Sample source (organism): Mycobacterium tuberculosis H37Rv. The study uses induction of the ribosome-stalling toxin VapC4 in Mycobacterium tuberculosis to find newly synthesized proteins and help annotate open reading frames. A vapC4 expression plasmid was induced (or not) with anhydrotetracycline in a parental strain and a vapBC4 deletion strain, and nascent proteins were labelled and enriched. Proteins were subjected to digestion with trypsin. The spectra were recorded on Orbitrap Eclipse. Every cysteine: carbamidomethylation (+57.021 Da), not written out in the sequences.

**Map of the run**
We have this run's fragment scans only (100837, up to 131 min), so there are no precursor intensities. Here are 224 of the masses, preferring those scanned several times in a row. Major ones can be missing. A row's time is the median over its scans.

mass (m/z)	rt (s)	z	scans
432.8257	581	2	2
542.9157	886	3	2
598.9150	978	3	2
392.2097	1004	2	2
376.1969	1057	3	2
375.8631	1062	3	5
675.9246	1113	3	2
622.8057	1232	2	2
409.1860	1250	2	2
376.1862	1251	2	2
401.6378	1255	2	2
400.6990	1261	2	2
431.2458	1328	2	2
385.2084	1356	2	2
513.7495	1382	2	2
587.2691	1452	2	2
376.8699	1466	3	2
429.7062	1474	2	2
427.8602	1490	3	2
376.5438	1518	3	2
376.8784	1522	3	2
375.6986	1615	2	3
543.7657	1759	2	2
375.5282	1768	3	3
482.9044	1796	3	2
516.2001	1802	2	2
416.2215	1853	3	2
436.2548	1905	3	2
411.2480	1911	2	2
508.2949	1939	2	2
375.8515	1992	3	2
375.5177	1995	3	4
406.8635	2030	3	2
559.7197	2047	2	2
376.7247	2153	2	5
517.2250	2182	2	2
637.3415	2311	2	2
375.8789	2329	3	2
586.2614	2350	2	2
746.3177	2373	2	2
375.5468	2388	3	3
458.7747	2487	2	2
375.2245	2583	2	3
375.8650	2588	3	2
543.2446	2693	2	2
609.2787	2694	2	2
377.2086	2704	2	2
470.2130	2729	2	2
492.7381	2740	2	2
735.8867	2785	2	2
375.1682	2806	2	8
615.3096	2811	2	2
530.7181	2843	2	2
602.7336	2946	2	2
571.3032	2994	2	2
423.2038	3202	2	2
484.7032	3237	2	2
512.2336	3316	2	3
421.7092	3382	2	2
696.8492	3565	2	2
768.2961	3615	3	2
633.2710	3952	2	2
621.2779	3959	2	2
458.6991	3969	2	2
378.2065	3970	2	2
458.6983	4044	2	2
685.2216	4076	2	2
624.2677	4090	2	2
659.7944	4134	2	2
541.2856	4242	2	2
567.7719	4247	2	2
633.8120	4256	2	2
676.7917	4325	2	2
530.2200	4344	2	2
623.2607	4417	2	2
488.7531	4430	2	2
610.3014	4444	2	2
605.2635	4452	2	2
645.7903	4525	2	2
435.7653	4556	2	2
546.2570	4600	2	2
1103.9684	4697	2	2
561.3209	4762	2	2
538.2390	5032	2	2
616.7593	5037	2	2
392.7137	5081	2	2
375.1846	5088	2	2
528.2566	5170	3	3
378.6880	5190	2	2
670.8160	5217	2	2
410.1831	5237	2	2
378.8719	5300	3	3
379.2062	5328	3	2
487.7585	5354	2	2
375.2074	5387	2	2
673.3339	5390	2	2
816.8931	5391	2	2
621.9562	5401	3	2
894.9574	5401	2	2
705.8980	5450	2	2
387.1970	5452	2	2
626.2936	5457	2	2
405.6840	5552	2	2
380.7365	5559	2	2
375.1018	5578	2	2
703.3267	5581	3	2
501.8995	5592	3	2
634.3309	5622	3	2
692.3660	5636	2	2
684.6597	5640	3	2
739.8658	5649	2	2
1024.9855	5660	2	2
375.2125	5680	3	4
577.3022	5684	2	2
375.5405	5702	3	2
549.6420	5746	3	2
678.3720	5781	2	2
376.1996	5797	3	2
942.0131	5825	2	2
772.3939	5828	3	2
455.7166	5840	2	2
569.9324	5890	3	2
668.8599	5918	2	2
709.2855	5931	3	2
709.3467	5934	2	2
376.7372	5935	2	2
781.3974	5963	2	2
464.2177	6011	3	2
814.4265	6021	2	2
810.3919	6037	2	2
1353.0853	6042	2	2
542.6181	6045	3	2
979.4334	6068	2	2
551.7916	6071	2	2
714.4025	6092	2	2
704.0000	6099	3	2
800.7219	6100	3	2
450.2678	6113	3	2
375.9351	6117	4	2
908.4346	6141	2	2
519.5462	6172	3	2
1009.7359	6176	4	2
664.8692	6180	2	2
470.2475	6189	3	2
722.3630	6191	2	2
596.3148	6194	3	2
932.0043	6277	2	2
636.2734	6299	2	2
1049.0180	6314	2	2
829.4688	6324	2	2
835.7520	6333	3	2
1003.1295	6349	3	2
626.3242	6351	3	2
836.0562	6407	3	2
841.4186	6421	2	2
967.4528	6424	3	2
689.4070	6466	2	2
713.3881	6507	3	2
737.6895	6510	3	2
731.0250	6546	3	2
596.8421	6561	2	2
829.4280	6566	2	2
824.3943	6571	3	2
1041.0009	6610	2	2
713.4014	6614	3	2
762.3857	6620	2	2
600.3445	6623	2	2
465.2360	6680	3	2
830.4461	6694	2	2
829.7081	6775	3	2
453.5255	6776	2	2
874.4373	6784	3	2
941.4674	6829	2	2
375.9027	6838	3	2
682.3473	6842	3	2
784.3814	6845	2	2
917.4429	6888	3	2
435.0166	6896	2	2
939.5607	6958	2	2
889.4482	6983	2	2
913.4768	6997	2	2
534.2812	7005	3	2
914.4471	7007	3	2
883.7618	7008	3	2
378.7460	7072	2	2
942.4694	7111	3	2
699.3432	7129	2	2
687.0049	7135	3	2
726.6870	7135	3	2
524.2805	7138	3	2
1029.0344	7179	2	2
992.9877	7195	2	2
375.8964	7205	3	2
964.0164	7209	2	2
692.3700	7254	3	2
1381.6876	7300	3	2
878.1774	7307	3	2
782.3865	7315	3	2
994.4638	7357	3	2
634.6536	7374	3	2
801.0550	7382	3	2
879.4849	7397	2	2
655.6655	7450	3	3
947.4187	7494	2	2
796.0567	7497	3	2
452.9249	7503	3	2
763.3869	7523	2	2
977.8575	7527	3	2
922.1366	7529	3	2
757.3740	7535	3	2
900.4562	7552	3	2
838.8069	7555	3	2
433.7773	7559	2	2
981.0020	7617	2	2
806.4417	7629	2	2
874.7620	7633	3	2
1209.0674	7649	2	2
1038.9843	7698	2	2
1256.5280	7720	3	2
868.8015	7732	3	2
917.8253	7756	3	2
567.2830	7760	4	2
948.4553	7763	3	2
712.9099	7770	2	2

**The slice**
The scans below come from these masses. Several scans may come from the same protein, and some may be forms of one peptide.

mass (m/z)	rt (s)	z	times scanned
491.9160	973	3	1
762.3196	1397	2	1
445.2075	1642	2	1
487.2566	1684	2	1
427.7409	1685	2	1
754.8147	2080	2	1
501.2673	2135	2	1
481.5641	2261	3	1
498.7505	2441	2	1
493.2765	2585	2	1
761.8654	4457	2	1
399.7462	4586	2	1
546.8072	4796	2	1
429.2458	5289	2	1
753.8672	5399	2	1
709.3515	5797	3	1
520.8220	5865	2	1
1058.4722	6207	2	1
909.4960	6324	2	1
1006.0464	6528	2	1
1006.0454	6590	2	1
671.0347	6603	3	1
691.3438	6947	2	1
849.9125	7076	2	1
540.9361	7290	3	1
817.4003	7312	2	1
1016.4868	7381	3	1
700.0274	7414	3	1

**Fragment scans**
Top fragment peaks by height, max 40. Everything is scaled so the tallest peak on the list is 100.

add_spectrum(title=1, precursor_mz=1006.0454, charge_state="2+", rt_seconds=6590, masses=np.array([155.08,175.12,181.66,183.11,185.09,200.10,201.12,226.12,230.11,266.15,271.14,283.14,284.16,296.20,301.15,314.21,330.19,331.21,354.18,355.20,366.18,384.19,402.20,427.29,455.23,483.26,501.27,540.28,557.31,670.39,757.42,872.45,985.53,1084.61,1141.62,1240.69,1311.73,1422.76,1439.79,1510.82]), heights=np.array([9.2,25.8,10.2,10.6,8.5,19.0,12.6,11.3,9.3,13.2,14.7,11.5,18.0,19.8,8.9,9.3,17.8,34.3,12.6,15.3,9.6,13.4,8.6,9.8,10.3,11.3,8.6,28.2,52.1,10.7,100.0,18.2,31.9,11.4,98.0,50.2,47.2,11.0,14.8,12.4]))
Sequence: VTTAGAAQAVGVLDSLPEGVR (firm)
Labelled peaks: y1 = 175.12, y3 = 331.21, y5 = 557.31, y6 = 670.39, y7 = 757.42, y8 = 872.45, y9 = 985.53, y10 = 1084.61, y11 = 1141.62, y12 = 1240.69, y13 = 1311.73, y14 = 1439.79, y15 = 1510.82, b2 = 201.12, b6 = 501.27, y5-NH3 = 540.28, y14-NH3 = 1422.76, b2-H2O = 183.11, b3-H2O = 284.16, b4-H2O = 355.20, b6-H2O = 483.26, int AQ = 200.10, int TAG = 230.11, int AAQ = 271.14, int TAGA = 301.15

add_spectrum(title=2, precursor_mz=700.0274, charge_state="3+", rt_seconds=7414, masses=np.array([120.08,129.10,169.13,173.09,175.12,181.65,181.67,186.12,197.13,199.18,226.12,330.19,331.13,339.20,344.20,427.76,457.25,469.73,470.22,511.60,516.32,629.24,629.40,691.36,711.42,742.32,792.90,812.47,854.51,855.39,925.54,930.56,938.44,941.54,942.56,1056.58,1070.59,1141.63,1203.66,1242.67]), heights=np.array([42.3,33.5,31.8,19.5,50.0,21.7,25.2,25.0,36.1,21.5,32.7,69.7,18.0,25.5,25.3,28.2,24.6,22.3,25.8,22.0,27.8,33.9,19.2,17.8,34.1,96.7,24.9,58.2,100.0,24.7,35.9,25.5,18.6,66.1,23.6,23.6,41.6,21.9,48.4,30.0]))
Sequence: THGM(ox)DAILTAESPQLLIDR at M+1 (firm)
Labelled peaks: y1 = 175.12, y4 = 516.32, y5 = 629.40, y7 = 854.51, y7++ = 427.76, y8 = 941.54, y9 = 1070.59, y10 = 1141.63, y11 = 1242.67, b6 = 629.24, b7 = 742.32, b9-H2O = 938.44, b9-H2O++ = 469.73, int TA = 173.09, int PQ = 226.12, int PQL = 339.20, b9-H2O++ isotope = 470.22

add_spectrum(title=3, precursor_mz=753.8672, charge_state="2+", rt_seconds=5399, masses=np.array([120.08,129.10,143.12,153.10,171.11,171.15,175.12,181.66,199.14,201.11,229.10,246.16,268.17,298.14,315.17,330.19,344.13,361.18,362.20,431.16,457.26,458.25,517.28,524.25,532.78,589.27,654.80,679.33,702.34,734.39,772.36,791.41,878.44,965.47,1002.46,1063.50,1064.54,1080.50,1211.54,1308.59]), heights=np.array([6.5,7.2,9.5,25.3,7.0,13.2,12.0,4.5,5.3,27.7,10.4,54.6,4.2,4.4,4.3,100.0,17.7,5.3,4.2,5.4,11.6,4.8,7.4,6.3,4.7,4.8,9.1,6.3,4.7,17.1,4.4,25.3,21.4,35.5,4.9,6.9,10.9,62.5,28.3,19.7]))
Sequence: VVPMDSSGPIYDAR (firm)
Labelled peaks: y1 = 175.12, y2 = 246.16, y3 = 361.18, y4 = 524.25, y6 = 734.39, y7 = 791.41, y8 = 878.44, y9 = 965.47, y10 = 1080.50, y11 = 1211.54, y12 = 1308.59, y12++ = 654.80, b2 = 199.14, a2 = 171.15, int PM-CO = 201.11, int PM = 229.10, int GPI = 268.17, int PMD = 344.13, int PMDS = 431.16

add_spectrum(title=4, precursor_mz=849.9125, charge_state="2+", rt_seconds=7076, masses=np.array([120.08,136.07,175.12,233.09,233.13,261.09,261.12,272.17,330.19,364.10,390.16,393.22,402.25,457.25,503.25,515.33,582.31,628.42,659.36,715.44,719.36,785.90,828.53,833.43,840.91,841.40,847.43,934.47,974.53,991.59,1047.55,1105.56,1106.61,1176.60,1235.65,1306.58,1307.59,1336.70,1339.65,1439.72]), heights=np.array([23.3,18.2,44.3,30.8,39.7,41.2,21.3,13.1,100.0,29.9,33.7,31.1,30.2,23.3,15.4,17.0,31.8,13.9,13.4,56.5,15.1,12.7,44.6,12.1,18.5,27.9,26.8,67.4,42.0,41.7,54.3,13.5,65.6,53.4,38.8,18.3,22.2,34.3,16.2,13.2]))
Sequence: FDPYELSSTQGWLR (firm)
Labelled peaks: y1 = 175.12, y5 = 659.36, y7 = 847.43, y8 = 934.47, y9 = 1047.55, y10 = 1176.60, y11 = 1339.65, y3-NH3 = 457.25, precursor-H2O++ = 840.91, precursor-NH3++ = 841.40, int PYE = 390.16, int PYEL = 503.25, immonium F = 120.08, immonium Y = 136.07

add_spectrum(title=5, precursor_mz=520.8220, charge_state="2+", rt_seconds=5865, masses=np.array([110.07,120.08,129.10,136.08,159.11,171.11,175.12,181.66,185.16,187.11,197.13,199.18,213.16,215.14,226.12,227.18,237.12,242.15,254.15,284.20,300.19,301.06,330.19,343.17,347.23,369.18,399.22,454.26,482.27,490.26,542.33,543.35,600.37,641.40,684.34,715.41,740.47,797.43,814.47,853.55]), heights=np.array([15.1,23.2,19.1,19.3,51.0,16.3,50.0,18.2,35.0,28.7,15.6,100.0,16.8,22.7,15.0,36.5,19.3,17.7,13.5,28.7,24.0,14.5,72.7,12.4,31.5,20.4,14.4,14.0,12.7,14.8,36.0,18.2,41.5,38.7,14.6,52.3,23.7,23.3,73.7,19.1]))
Sequence: LLVDGPVLSK (firm)
Labelled peaks: y3 = 347.23, y5 = 543.35, y6 = 600.37, y7 = 715.41, y8 = 814.47, b2 = 227.18, y1-H2O = 129.10, y8-NH3 = 797.43, a2 = 199.18, int GPV = 254.15, int VLS = 300.19, int VDGP = 369.18

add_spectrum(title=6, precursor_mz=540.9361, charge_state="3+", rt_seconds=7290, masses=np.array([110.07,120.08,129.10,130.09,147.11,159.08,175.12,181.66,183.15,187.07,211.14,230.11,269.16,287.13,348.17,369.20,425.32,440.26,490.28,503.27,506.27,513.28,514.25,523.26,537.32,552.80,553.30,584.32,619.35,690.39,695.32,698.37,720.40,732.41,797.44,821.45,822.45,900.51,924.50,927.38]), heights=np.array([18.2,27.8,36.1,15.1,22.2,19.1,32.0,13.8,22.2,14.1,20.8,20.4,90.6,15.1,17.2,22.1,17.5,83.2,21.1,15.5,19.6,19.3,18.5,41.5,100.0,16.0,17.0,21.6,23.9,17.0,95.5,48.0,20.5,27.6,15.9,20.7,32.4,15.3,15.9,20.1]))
Sequence: HYLVANVEPNDGHR (firm)
Labelled peaks: y1 = 175.12, y3 = 369.20, y6 = 695.32, y6++ = 348.17, b4 = 513.28, b5 = 584.32, b6 = 698.37, immonium H = 110.07
Probably mixed in: GETQILGVTTLDMIK [z=3] - y1 = 147.11, b2 = 187.07, y4 = 506.27, y5 = 619.35, y6 = 720.40, y7 = 821.45

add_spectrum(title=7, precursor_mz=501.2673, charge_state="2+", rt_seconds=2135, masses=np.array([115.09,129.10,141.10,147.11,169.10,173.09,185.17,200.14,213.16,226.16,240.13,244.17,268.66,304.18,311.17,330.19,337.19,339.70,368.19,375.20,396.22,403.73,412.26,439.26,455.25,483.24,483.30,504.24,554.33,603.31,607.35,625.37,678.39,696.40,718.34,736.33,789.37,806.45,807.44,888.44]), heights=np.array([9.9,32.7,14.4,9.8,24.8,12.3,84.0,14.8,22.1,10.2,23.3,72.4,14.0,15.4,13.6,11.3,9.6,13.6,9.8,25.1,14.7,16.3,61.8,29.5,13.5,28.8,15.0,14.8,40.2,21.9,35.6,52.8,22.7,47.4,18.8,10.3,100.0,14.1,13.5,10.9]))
Sequence: LVADVEGGNK (firm)
Labelled peaks: y1 = 147.11, y4 = 375.20, y5 = 504.24, y6 = 603.31, y7 = 718.34, y8 = 789.37, y9 = 888.44, b2 = 213.16, y1-H2O = 129.10, a2 = 185.17

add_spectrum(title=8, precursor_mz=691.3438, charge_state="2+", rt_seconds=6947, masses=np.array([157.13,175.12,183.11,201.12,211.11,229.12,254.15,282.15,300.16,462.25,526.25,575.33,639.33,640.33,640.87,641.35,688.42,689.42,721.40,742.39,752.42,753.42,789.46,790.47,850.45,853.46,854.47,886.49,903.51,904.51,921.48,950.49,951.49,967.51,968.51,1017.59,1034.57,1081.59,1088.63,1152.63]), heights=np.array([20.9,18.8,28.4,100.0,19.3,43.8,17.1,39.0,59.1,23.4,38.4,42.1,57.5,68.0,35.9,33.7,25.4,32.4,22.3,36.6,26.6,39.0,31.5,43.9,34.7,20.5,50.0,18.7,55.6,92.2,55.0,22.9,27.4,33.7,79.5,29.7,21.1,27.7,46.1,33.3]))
Sequence: ESMLAESLQFAR (good)
Labelled peaks: y1 = 175.12, y6 = 721.40, y7 = 850.45, y8 = 921.48, y9 = 1034.57
Probably mixed in: EVALNTIIFM(ox)GR [z=2] - b2 = 229.12, b3 = 300.16, y4 = 526.25, y5 = 639.33, y6 = 752.42, y7 = 853.46, y8 = 967.51

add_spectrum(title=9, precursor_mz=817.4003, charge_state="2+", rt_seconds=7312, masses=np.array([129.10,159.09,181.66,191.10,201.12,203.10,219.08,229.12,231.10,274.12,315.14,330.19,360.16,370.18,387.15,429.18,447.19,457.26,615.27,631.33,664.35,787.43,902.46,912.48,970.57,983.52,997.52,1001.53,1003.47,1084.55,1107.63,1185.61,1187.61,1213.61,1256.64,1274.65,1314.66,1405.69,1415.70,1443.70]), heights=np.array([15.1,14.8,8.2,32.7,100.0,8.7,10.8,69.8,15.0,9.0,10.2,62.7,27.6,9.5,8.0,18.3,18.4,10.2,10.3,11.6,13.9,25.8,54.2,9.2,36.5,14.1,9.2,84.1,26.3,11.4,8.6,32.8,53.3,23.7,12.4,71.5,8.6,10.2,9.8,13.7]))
Sequence: DLMSWVDRPITETA (firm)
Labelled peaks: y2 = 191.10, y6 = 631.33, y7 = 787.43, y8 = 902.46, y9 = 1001.53, y10 = 1187.61, y11 = 1274.65, y12 = 1405.69, b2 = 229.12, b3 = 360.16, b4 = 447.19, b8 = 1003.47, b10 = 1213.61, b11 = 1314.66, b12 = 1443.70, y9-H2O = 983.52, y11-H2O = 1256.64, b4-H2O = 429.18, b5-H2O = 615.27, a2 = 201.12, a10 = 1185.61, a12 = 1415.70, int TE-CO = 203.10, int MS = 219.08, int TE = 231.10, int SW = 274.12, immonium W = 159.09

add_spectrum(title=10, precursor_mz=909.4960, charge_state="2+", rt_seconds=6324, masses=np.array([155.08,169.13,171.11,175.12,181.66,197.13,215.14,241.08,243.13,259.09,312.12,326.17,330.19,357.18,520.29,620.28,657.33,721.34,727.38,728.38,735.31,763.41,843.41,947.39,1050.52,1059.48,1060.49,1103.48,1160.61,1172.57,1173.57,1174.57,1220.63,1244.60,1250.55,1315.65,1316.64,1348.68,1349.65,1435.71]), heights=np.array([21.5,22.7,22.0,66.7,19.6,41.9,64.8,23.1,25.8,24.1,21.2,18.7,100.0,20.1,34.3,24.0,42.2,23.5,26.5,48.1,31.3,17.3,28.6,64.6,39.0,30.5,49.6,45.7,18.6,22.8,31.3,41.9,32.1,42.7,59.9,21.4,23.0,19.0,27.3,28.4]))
Sequence: VAVLSGAGISAESGVPTFR (good)
Labelled peaks: y1 = 175.12, y4 = 520.29, y7 = 763.41, y10 = 1050.52, y12 = 1220.63, y14 = 1348.68, y15 = 1435.71, b2 = 171.11
Probably mixed in: VLDAAVFGVPDDEMGQR [z=2] - y5 = 620.28, y6 = 735.31, y8 = 947.39, y10 = 1103.48, y11 = 1250.55

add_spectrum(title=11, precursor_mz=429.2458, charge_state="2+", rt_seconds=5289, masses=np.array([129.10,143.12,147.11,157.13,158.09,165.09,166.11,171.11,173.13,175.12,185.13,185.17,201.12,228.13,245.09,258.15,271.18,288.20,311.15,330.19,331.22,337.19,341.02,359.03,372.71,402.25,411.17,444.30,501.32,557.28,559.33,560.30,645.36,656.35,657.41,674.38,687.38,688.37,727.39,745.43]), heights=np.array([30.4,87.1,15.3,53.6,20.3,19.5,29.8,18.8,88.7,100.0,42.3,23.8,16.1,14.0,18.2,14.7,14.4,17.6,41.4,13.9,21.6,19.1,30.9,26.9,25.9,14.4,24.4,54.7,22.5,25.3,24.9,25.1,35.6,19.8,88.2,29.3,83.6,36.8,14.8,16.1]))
Sequence: GLGADGVLR (firm)
Labelled peaks: y1 = 175.12, y2 = 288.20, y4 = 444.30, y5 = 559.33, y7 = 687.38, b2 = 171.11, b3 = 228.13, y1-NH3 = 158.09, y2-NH3 = 271.18, a2 = 143.12

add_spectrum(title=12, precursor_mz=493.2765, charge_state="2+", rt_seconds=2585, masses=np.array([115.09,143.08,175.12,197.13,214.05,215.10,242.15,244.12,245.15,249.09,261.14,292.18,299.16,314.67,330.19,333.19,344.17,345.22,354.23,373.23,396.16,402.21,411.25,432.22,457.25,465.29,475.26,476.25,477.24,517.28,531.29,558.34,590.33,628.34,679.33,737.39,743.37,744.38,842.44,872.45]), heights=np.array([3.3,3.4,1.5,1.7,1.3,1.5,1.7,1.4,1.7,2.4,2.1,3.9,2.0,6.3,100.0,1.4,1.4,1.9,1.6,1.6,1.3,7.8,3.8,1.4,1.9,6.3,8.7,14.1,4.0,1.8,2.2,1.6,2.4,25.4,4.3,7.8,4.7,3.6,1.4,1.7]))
Sequence: LGAGEAVVGGR (fair); or IGQVQDIGR (speculative)
The evidence is split between these peptides.
Labelled peaks, taking the likeliest candidate: y1 = 175.12, y6 = 558.34, y10 = 872.45, b3 = 242.15
Probably mixed in: AAVDPGEGLR [z=2] - b2 = 143.08, y3 = 345.22, y5 = 531.29, y6 = 628.34, y7 = 743.37, y8 = 842.44

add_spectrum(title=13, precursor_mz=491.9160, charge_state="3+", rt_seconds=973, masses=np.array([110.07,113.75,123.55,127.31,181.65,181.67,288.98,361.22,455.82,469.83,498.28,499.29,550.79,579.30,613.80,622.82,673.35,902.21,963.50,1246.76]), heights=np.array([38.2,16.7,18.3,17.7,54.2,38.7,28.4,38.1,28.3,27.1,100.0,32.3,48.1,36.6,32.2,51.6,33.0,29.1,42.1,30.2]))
Sequence: GATSGHTQHVHSVR (firm)
Labelled peaks: y3 = 361.22, y4 = 498.28, y8 = 963.50, y9++ = 550.79, y10++ = 579.30, y11++ = 622.82, y12++ = 673.35, y11-H2O++ = 613.80, immonium H = 110.07

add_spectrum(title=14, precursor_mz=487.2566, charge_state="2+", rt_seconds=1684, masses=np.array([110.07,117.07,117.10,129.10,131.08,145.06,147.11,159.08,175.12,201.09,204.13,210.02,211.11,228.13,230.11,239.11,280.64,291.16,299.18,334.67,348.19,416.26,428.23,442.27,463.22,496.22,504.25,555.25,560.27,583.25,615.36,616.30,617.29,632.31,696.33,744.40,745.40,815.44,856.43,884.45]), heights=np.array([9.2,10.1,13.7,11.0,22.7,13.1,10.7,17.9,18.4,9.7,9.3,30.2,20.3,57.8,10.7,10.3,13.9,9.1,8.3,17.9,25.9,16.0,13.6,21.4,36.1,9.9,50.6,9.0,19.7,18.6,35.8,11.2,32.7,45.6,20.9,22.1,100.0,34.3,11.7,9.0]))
Sequence: SAAEQAAAVR (firm)
Labelled peaks: y1 = 175.12, y4 = 416.26, y6 = 615.36, y7 = 744.40, y8 = 815.44, b2 = 159.08, b3 = 230.11, a2 = 131.08

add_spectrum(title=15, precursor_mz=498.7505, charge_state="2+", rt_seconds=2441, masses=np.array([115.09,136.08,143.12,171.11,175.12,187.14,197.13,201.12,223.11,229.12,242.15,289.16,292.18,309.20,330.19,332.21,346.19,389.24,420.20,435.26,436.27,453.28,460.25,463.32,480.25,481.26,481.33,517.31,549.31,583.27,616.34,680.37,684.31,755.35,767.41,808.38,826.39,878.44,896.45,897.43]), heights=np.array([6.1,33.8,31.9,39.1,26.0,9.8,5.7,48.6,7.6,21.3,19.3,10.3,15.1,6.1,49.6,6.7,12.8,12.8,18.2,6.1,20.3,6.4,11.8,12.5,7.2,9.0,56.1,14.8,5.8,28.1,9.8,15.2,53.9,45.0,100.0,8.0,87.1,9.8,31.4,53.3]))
Sequence: VAAATYMGGR (firm)
Labelled peaks: y1 = 175.12, y3 = 289.16, y4 = 420.20, y5 = 583.27, y6 = 684.31, y7 = 755.35, y8 = 826.39, y9 = 897.43, b2 = 171.11, b3 = 242.15, y8-H2O = 808.38, a2 = 143.12, immonium Y = 136.08
Probably mixed in: VESYQTLR [z=2] - b2 = 229.12, y4 = 517.31, y5 = 680.37, y6 = 767.41, y7 = 896.45

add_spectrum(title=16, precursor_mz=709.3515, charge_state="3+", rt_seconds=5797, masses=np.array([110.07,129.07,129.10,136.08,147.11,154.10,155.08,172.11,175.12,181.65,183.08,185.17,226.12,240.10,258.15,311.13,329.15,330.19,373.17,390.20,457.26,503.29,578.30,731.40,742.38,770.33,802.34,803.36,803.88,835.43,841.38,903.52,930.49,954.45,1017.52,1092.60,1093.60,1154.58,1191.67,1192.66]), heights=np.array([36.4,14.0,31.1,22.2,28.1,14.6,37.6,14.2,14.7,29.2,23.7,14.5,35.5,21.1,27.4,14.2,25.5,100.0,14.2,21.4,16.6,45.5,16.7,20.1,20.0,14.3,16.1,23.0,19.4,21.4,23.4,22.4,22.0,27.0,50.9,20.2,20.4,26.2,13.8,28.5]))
Sequence: QAEQTTEALHSAQLDLNEK (firm)
Labelled peaks: y1 = 147.11, y3 = 390.20, y4 = 503.29, y6 = 731.40, y8 = 930.49, y9 = 1017.52, y10 = 1154.58, y15++ = 835.43, b3 = 329.15, y1-H2O = 129.10, y2-H2O = 258.15, y3-NH3 = 373.17, b2-NH3 = 183.08, b3-H2O = 311.13, b7-H2O = 770.33, b8-H2O = 841.38, b9-H2O = 954.45, b15-NH3++ = 803.88, a2 = 172.11, immonium H = 110.07

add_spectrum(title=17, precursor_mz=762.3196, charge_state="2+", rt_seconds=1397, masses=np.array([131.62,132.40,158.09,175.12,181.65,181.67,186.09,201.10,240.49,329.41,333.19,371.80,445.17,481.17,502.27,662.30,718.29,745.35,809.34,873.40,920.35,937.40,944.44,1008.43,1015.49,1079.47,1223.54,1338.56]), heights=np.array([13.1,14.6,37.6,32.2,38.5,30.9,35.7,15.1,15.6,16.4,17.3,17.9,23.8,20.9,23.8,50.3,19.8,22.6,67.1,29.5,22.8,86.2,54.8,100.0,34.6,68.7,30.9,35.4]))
Sequence: NADGSAAQM(ox)CGNGVR (firm)
Labelled peaks: y1 = 175.12, y5 = 502.27, y6 = 662.30, y7 = 809.34, y8 = 937.40, y9 = 1008.43, y10 = 1079.47, y12 = 1223.54, y13 = 1338.56, b2 = 186.09, b5 = 445.17, y8-CH4SO = 873.40, y8-NH3 = 920.35, y9-CH4SO = 944.44, a2 = 158.09

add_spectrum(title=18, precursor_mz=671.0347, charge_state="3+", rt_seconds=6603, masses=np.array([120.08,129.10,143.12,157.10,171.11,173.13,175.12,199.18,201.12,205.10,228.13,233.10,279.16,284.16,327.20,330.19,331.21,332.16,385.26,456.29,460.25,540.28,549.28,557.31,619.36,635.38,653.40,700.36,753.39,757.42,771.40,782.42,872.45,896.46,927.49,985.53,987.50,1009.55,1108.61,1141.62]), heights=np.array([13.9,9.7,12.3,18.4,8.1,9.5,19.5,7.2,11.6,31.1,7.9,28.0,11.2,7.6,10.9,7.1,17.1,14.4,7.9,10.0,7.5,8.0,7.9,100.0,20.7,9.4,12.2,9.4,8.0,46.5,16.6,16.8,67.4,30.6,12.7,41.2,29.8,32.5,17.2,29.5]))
Same neutral mass as scan 1, at another charge and at about the same time. Recurring here: scan 1's b2, y1, y3, y5, y7, y8, y9 and y11.
Sequence: VTTAGAAQAVGVLDSLPEGVR (firm)
Labelled peaks: y1 = 175.12, y3 = 331.21, y4 = 460.25, y5 = 557.31, y5++ = 279.16, y7 = 757.42, y8 = 872.45, y9 = 985.53, y11 = 1141.62, b2 = 201.12, b8 = 700.36, b9 = 771.40, b11 = 927.49, y5-NH3 = 540.28, b3-H2O = 284.16, b9-H2O = 753.39, a2 = 173.13, int VG-CO = 129.10, int AV-CO = 143.12, int VG = 157.10, int AV = 171.11, int AVG = 228.13, int AVGV = 327.20
Probably mixed in: TMVLNYYAPLR [z=2] - b2 = 233.10, b3 = 332.16, y3 = 385.26, y4 = 456.29, y5 = 619.36, y6 = 782.42, y7 = 896.46, y8 = 1009.55, y9 = 1108.61

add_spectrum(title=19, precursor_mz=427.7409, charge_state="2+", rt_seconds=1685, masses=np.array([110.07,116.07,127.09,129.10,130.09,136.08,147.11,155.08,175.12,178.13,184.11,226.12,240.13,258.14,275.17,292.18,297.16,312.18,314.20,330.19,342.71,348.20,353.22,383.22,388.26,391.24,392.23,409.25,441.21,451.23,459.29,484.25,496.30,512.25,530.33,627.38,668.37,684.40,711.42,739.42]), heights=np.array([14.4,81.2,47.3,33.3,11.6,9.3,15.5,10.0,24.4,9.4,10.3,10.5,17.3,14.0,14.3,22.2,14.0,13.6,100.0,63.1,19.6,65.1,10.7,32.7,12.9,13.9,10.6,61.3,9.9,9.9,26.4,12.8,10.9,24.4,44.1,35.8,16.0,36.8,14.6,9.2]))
Sequence: KVPAGASGAP (tentative)
Labelled peaks: y1 = 116.07, b8 = 668.37, b9 = 739.42, y3-H2O = 226.12, y6-H2O = 441.21, y7-H2O = 512.25, a9 = 711.42

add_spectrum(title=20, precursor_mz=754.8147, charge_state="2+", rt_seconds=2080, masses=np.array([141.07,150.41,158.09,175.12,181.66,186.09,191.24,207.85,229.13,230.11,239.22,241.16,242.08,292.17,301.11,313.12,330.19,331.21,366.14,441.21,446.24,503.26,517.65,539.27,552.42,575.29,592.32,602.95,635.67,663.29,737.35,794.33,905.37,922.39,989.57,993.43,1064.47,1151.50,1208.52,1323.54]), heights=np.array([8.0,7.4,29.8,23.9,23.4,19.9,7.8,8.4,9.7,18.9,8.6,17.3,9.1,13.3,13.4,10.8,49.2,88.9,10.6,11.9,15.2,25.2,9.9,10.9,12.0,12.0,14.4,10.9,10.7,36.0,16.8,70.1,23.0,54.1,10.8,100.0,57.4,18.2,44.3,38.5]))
Relative to scan 17, the neutral mass is about 15.01 Da lighter. Shared peaks include scan 17's b2 and y1. Shifted by that mass: that scan's y7 to 794.33, y8 to 922.39, y9 to 993.43, y10 to 1064.47, y12 to 1208.52.
Sequence: NADGSAAQMCGN(deam)GVR (firm)
Labelled peaks: y1 = 175.12, y3 = 331.21, y4 = 446.24, y5 = 503.26, y6 = 663.29, y7 = 794.33, y8 = 922.39, y9 = 993.43, y10 = 1064.47, y11 = 1151.50, y12 = 1208.52, y13 = 1323.54, b2 = 186.09, b3 = 301.11, y8-NH3 = 905.37, a2 = 158.09, int SAA = 230.11

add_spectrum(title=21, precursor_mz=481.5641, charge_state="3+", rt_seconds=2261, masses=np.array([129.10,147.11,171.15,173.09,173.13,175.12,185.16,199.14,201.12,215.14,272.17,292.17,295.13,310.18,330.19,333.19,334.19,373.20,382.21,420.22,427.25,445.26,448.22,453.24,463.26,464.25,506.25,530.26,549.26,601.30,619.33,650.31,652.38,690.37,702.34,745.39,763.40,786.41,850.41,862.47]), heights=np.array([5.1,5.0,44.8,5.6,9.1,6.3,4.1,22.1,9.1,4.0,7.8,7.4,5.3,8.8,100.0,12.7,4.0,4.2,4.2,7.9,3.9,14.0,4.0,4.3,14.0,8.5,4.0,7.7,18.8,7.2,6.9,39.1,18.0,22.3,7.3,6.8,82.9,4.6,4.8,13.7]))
Sequence: EAPAAETATAEEPR (good)
Labelled peaks: y1 = 175.12, y2 = 272.17, y4 = 530.26, y5 = 601.30, y6 = 702.34, a2 = 173.09
Probably mixed in: VVLTTDSAR [z=2] - b2 = 199.14, y3 = 333.19, y4 = 448.22, y5 = 549.26, y6 = 650.31, y7 = 763.40, y8 = 862.47

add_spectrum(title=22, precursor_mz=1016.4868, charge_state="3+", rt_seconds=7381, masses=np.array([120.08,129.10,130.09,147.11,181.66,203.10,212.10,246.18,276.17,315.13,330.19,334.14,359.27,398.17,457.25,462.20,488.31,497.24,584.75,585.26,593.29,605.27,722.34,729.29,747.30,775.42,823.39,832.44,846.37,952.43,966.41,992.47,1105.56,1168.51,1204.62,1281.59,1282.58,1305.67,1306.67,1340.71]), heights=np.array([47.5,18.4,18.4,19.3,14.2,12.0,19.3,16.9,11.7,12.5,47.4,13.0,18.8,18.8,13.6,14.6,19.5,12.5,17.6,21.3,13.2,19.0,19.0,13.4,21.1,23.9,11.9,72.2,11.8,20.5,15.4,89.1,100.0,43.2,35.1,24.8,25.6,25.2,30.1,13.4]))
Sequence: TTFKDETETDLFGEQTVLCGGTEELVK (firm)
Labelled peaks: y1 = 147.11, y2 = 246.18, y3 = 359.27, y4 = 488.31, y7 = 775.42, y8 = 832.44, y9 = 992.47, y10 = 1105.56, y11 = 1204.62, y12 = 1305.67, b2 = 203.10, b5 = 593.29, b6 = 722.34, b7 = 823.39, b8 = 952.43, b10 = 1168.51, b10++ = 584.75, b11 = 1281.59, y1-H2O = 129.10, y1-NH3 = 130.09, int FK = 276.17, int GEQ = 315.13, int FGE = 334.14, int FGEQ = 462.20, immonium F = 120.08, b10++ isotope = 585.26, b11 isotope = 1282.58, y12 isotope = 1306.67

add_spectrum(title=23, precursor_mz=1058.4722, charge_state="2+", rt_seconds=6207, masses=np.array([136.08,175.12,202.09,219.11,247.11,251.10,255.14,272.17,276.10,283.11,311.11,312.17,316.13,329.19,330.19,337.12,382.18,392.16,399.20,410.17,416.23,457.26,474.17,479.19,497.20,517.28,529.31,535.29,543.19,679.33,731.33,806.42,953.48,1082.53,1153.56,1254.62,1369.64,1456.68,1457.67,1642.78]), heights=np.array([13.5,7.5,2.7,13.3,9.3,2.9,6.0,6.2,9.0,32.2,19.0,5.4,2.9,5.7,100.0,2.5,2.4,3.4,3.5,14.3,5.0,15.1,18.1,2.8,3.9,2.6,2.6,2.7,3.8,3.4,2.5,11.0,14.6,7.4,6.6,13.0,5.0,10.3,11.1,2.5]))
Sequence: M(ox)YYSVSDTAEFGGYLSGPR (firm)
Labelled peaks: y1 = 175.12, y2 = 272.17, y3 = 329.19, y4 = 416.23, y5 = 529.31, y8 = 806.42, y9 = 953.48, y10 = 1082.53, y11 = 1153.56, y12 = 1254.62, y13 = 1369.64, y14 = 1456.68, y16 = 1642.78, b2 = 311.11, b3 = 474.17, y2-NH3 = 255.14, y3-NH3 = 312.17, y4-NH3 = 399.20, b2-CH4SO = 247.11, b3-CH4SO = 410.17, b4-CH4SO = 497.20, b4-H2O = 543.19, a2 = 283.11, int YS = 251.10, immonium Y = 136.08, y14 isotope = 1457.67

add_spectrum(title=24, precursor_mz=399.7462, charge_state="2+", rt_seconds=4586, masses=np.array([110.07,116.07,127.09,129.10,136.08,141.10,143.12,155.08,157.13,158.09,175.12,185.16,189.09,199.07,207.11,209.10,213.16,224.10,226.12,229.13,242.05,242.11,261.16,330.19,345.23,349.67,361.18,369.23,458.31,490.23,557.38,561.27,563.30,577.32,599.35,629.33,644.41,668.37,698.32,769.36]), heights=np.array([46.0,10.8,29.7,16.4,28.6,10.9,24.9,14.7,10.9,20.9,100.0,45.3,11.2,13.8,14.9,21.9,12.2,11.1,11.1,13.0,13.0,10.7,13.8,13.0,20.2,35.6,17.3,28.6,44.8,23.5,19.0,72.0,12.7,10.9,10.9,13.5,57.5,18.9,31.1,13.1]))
Sequence: GPSVLVAR (firm)
Labelled peaks: y1 = 175.12, y3 = 345.23, y4 = 458.31, y5 = 557.38, y6 = 644.41, b2 = 155.08, b3 = 242.11, y1-NH3 = 158.09, y2-NH3 = 229.13, b3-H2O = 224.10, a2 = 127.09
Probably mixed in: LVDTAHAEADR [z=3] - b2 = 213.16, y3 = 361.18, y4 = 490.23, y5 = 561.27, y6 = 698.32, y7 = 769.36

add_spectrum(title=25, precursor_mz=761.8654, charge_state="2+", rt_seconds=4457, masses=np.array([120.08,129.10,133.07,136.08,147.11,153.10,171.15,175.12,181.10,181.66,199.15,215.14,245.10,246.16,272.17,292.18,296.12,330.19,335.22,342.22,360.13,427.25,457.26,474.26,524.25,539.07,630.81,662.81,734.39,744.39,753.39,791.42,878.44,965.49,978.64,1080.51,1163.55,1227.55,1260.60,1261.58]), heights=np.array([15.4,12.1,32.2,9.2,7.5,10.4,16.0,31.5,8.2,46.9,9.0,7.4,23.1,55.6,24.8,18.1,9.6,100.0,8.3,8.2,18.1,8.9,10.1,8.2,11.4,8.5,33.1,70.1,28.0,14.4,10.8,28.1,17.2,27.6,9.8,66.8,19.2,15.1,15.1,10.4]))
Compared with scan 3, the neutral mass is about 16.00 Da heavier. Shared peaks include that scan's y1, y2, y4, y6, y7, y8, y9 and y10. Moved by the same mass, divided by the ion's charge: scan 3's y11 to 1227.55, y12++ to 662.81.
Sequence: VVPM(ox)DSSGPIYDAR (firm)
Labelled peaks: y1 = 175.12, y2 = 246.16, y4 = 524.25, y6 = 734.39, y7 = 791.42, y8 = 878.44, y9 = 965.49, y10 = 1080.51, y11 = 1227.55, y12++ = 662.81, b2 = 199.15, y11-CH4SO = 1163.55, y12-CH4SO = 1260.60, y12-CH4SO++ = 630.81, a2 = 171.15, int PM(ox) = 245.10, int PM(ox)D = 360.13, immonium Y = 136.08

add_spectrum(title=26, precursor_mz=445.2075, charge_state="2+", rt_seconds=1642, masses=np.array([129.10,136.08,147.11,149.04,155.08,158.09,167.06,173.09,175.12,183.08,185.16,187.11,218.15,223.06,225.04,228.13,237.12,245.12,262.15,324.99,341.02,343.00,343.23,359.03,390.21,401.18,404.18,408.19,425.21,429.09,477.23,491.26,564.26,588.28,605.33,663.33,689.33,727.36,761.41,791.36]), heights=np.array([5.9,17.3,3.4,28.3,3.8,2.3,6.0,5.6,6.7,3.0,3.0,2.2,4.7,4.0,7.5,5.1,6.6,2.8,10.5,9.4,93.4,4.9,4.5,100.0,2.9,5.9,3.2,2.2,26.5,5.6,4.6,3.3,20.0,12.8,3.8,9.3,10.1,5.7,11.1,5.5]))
Sequence: EATYYSR (firm)
Labelled peaks: y1 = 175.12, y2 = 262.15, y3 = 425.21, y4 = 588.28, y5 = 689.33, y1-NH3 = 158.09, y2-NH3 = 245.12, y3-NH3 = 408.19, b2-H2O = 183.08, a2 = 173.09, immonium Y = 136.08

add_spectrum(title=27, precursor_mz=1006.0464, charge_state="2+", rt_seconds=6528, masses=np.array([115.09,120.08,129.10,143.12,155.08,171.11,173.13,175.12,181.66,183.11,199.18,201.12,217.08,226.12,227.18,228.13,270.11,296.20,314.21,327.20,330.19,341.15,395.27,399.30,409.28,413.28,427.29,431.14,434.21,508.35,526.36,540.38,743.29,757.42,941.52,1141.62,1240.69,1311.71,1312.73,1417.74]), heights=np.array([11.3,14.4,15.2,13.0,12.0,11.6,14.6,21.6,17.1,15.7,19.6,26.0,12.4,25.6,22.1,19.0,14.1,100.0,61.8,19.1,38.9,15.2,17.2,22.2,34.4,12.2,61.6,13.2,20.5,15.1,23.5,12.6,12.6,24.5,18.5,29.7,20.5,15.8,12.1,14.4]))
Same precursor as scan 1. The peaks in common include that scan's b2, y1, y7, y11, y12 and y13.
Sequence: VTTAGAAQAVGVLDSLPEGVR (good)
Labelled peaks: y1 = 175.12, y7 = 757.42, y11 = 1141.62, y12 = 1240.69, y13 = 1311.71, b2 = 201.12, b2-H2O = 183.11, a2 = 173.13

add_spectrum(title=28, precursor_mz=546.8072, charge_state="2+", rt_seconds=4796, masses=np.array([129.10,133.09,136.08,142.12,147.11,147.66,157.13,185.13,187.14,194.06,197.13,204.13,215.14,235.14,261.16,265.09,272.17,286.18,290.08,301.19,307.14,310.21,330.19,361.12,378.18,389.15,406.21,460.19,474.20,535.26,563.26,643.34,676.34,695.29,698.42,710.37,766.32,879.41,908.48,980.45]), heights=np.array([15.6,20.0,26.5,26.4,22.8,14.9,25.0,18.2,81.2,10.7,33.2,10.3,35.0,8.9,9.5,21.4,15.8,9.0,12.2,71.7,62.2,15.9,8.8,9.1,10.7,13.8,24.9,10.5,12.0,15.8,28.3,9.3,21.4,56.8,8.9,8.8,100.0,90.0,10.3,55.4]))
Sequence: LATFQTAVNK (good)
Labelled peaks: y1 = 147.11, y2 = 261.16, y8 = 908.48, b2 = 185.13, b3 = 286.18, y1-H2O = 129.10, y6-NH3 = 643.34, a2 = 157.13
Probably mixed in: ITLACEVCK [z=2] - b2 = 215.14, y2 = 307.14, y3 = 406.21, y4 = 535.26, y5 = 695.29, y6 = 766.32, y7 = 879.41, y8 = 980.45

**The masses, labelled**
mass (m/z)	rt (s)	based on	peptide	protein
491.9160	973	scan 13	GATSGHTQHVHSVR	hisI
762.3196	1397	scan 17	NADGSAAQM(ox)CGNGVR	dapF
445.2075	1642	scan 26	EATYYSR	hisI
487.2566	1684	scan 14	SAAEQAAAVR	Rv2190c
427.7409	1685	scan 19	KVPAGASGAP (uncertain)	eccB1, if the peptide is right
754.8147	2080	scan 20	NADGSAAQMCGN(deam)GVR	dapF
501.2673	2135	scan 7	LVADVEGGNK	ilvC
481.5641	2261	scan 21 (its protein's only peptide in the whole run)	EAPAAETATAEEPR	lucA (rests on one peptide)
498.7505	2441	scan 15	VAAATYMGGR	Rv2190c
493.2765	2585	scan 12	LGAGEAVVGGR (uncertain)	dapF, if the peptide is right
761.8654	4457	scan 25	VVPM(ox)DSSGPIYDAR	Rv2190c
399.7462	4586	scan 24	GPSVLVAR	dapF
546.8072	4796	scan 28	LATFQTAVNK	Rv2190c
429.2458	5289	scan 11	GLGADGVLR	dapF
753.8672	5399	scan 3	VVPMDSSGPIYDAR	Rv2190c
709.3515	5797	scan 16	QAEQTTEALHSAQLDLNEK	Rv2190c
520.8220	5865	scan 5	LLVDGPVLSK	eccB1
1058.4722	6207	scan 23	M(ox)YYSVSDTAEFGGYLSGPR	ilvC
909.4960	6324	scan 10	VAVLSGAGISAESGVPTFR	cobB
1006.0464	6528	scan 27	VTTAGAAQAVGVLDSLPEGVR	dapF
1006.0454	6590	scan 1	VTTAGAAQAVGVLDSLPEGVR	dapF
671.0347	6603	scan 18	VTTAGAAQAVGVLDSLPEGVR	dapF
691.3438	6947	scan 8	ESMLAESLQFAR	Rv0498
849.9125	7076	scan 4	FDPYELSSTQGWLR	cobB
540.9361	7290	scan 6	HYLVANVEPNDGHR	cobB
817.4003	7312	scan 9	DLMSWVDRPITETA	ilvC
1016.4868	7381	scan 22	TTFKDETETDLFGEQTVLCGGTEELVK	ilvC
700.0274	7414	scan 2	THGM(ox)DAILTAESPQLLIDR at M+1	Rv2190c

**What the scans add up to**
- Scans 1, 11, 17, 18, 20, 24 and 27: 4 peptides of Diaminopimelate epimerase (dapF, P9WP19). These scans cover residues 39-68, 78-92 and 270-277 of its 289 residues. Scan 12 may belong here too.
- Scans 2, 3, 14, 15, 16, 25 and 28: 6 peptides of Probable endopeptidase Rv2190c (Rv2190c, P9WHU3). These scans cover residues 53-71, 96-134, 175-184 and 370-383 of its 385 residues.
- Scans 4, 6 and 10: 3 peptides of NAD-dependent protein deacylase (cobB, P9WGG3). These scans cover residues 3-21, 31-44 and 57-70 of its 237 residues.
- Scans 7, 9, 22 and 23: 4 peptides of Ketol-acid reductoisomerase (NADP(+)) (ilvC, P9WKJ7). These scans cover residues 183-209, 248-266, 292-301 and 324-337 of its 337 residues.
- Scans 13 and 26: 2 peptides of Phosphoribosyl-AMP cyclohydrolase (hisI, P9WMM7). These scans cover residues 50-56 and 65-78 of its 115 residues.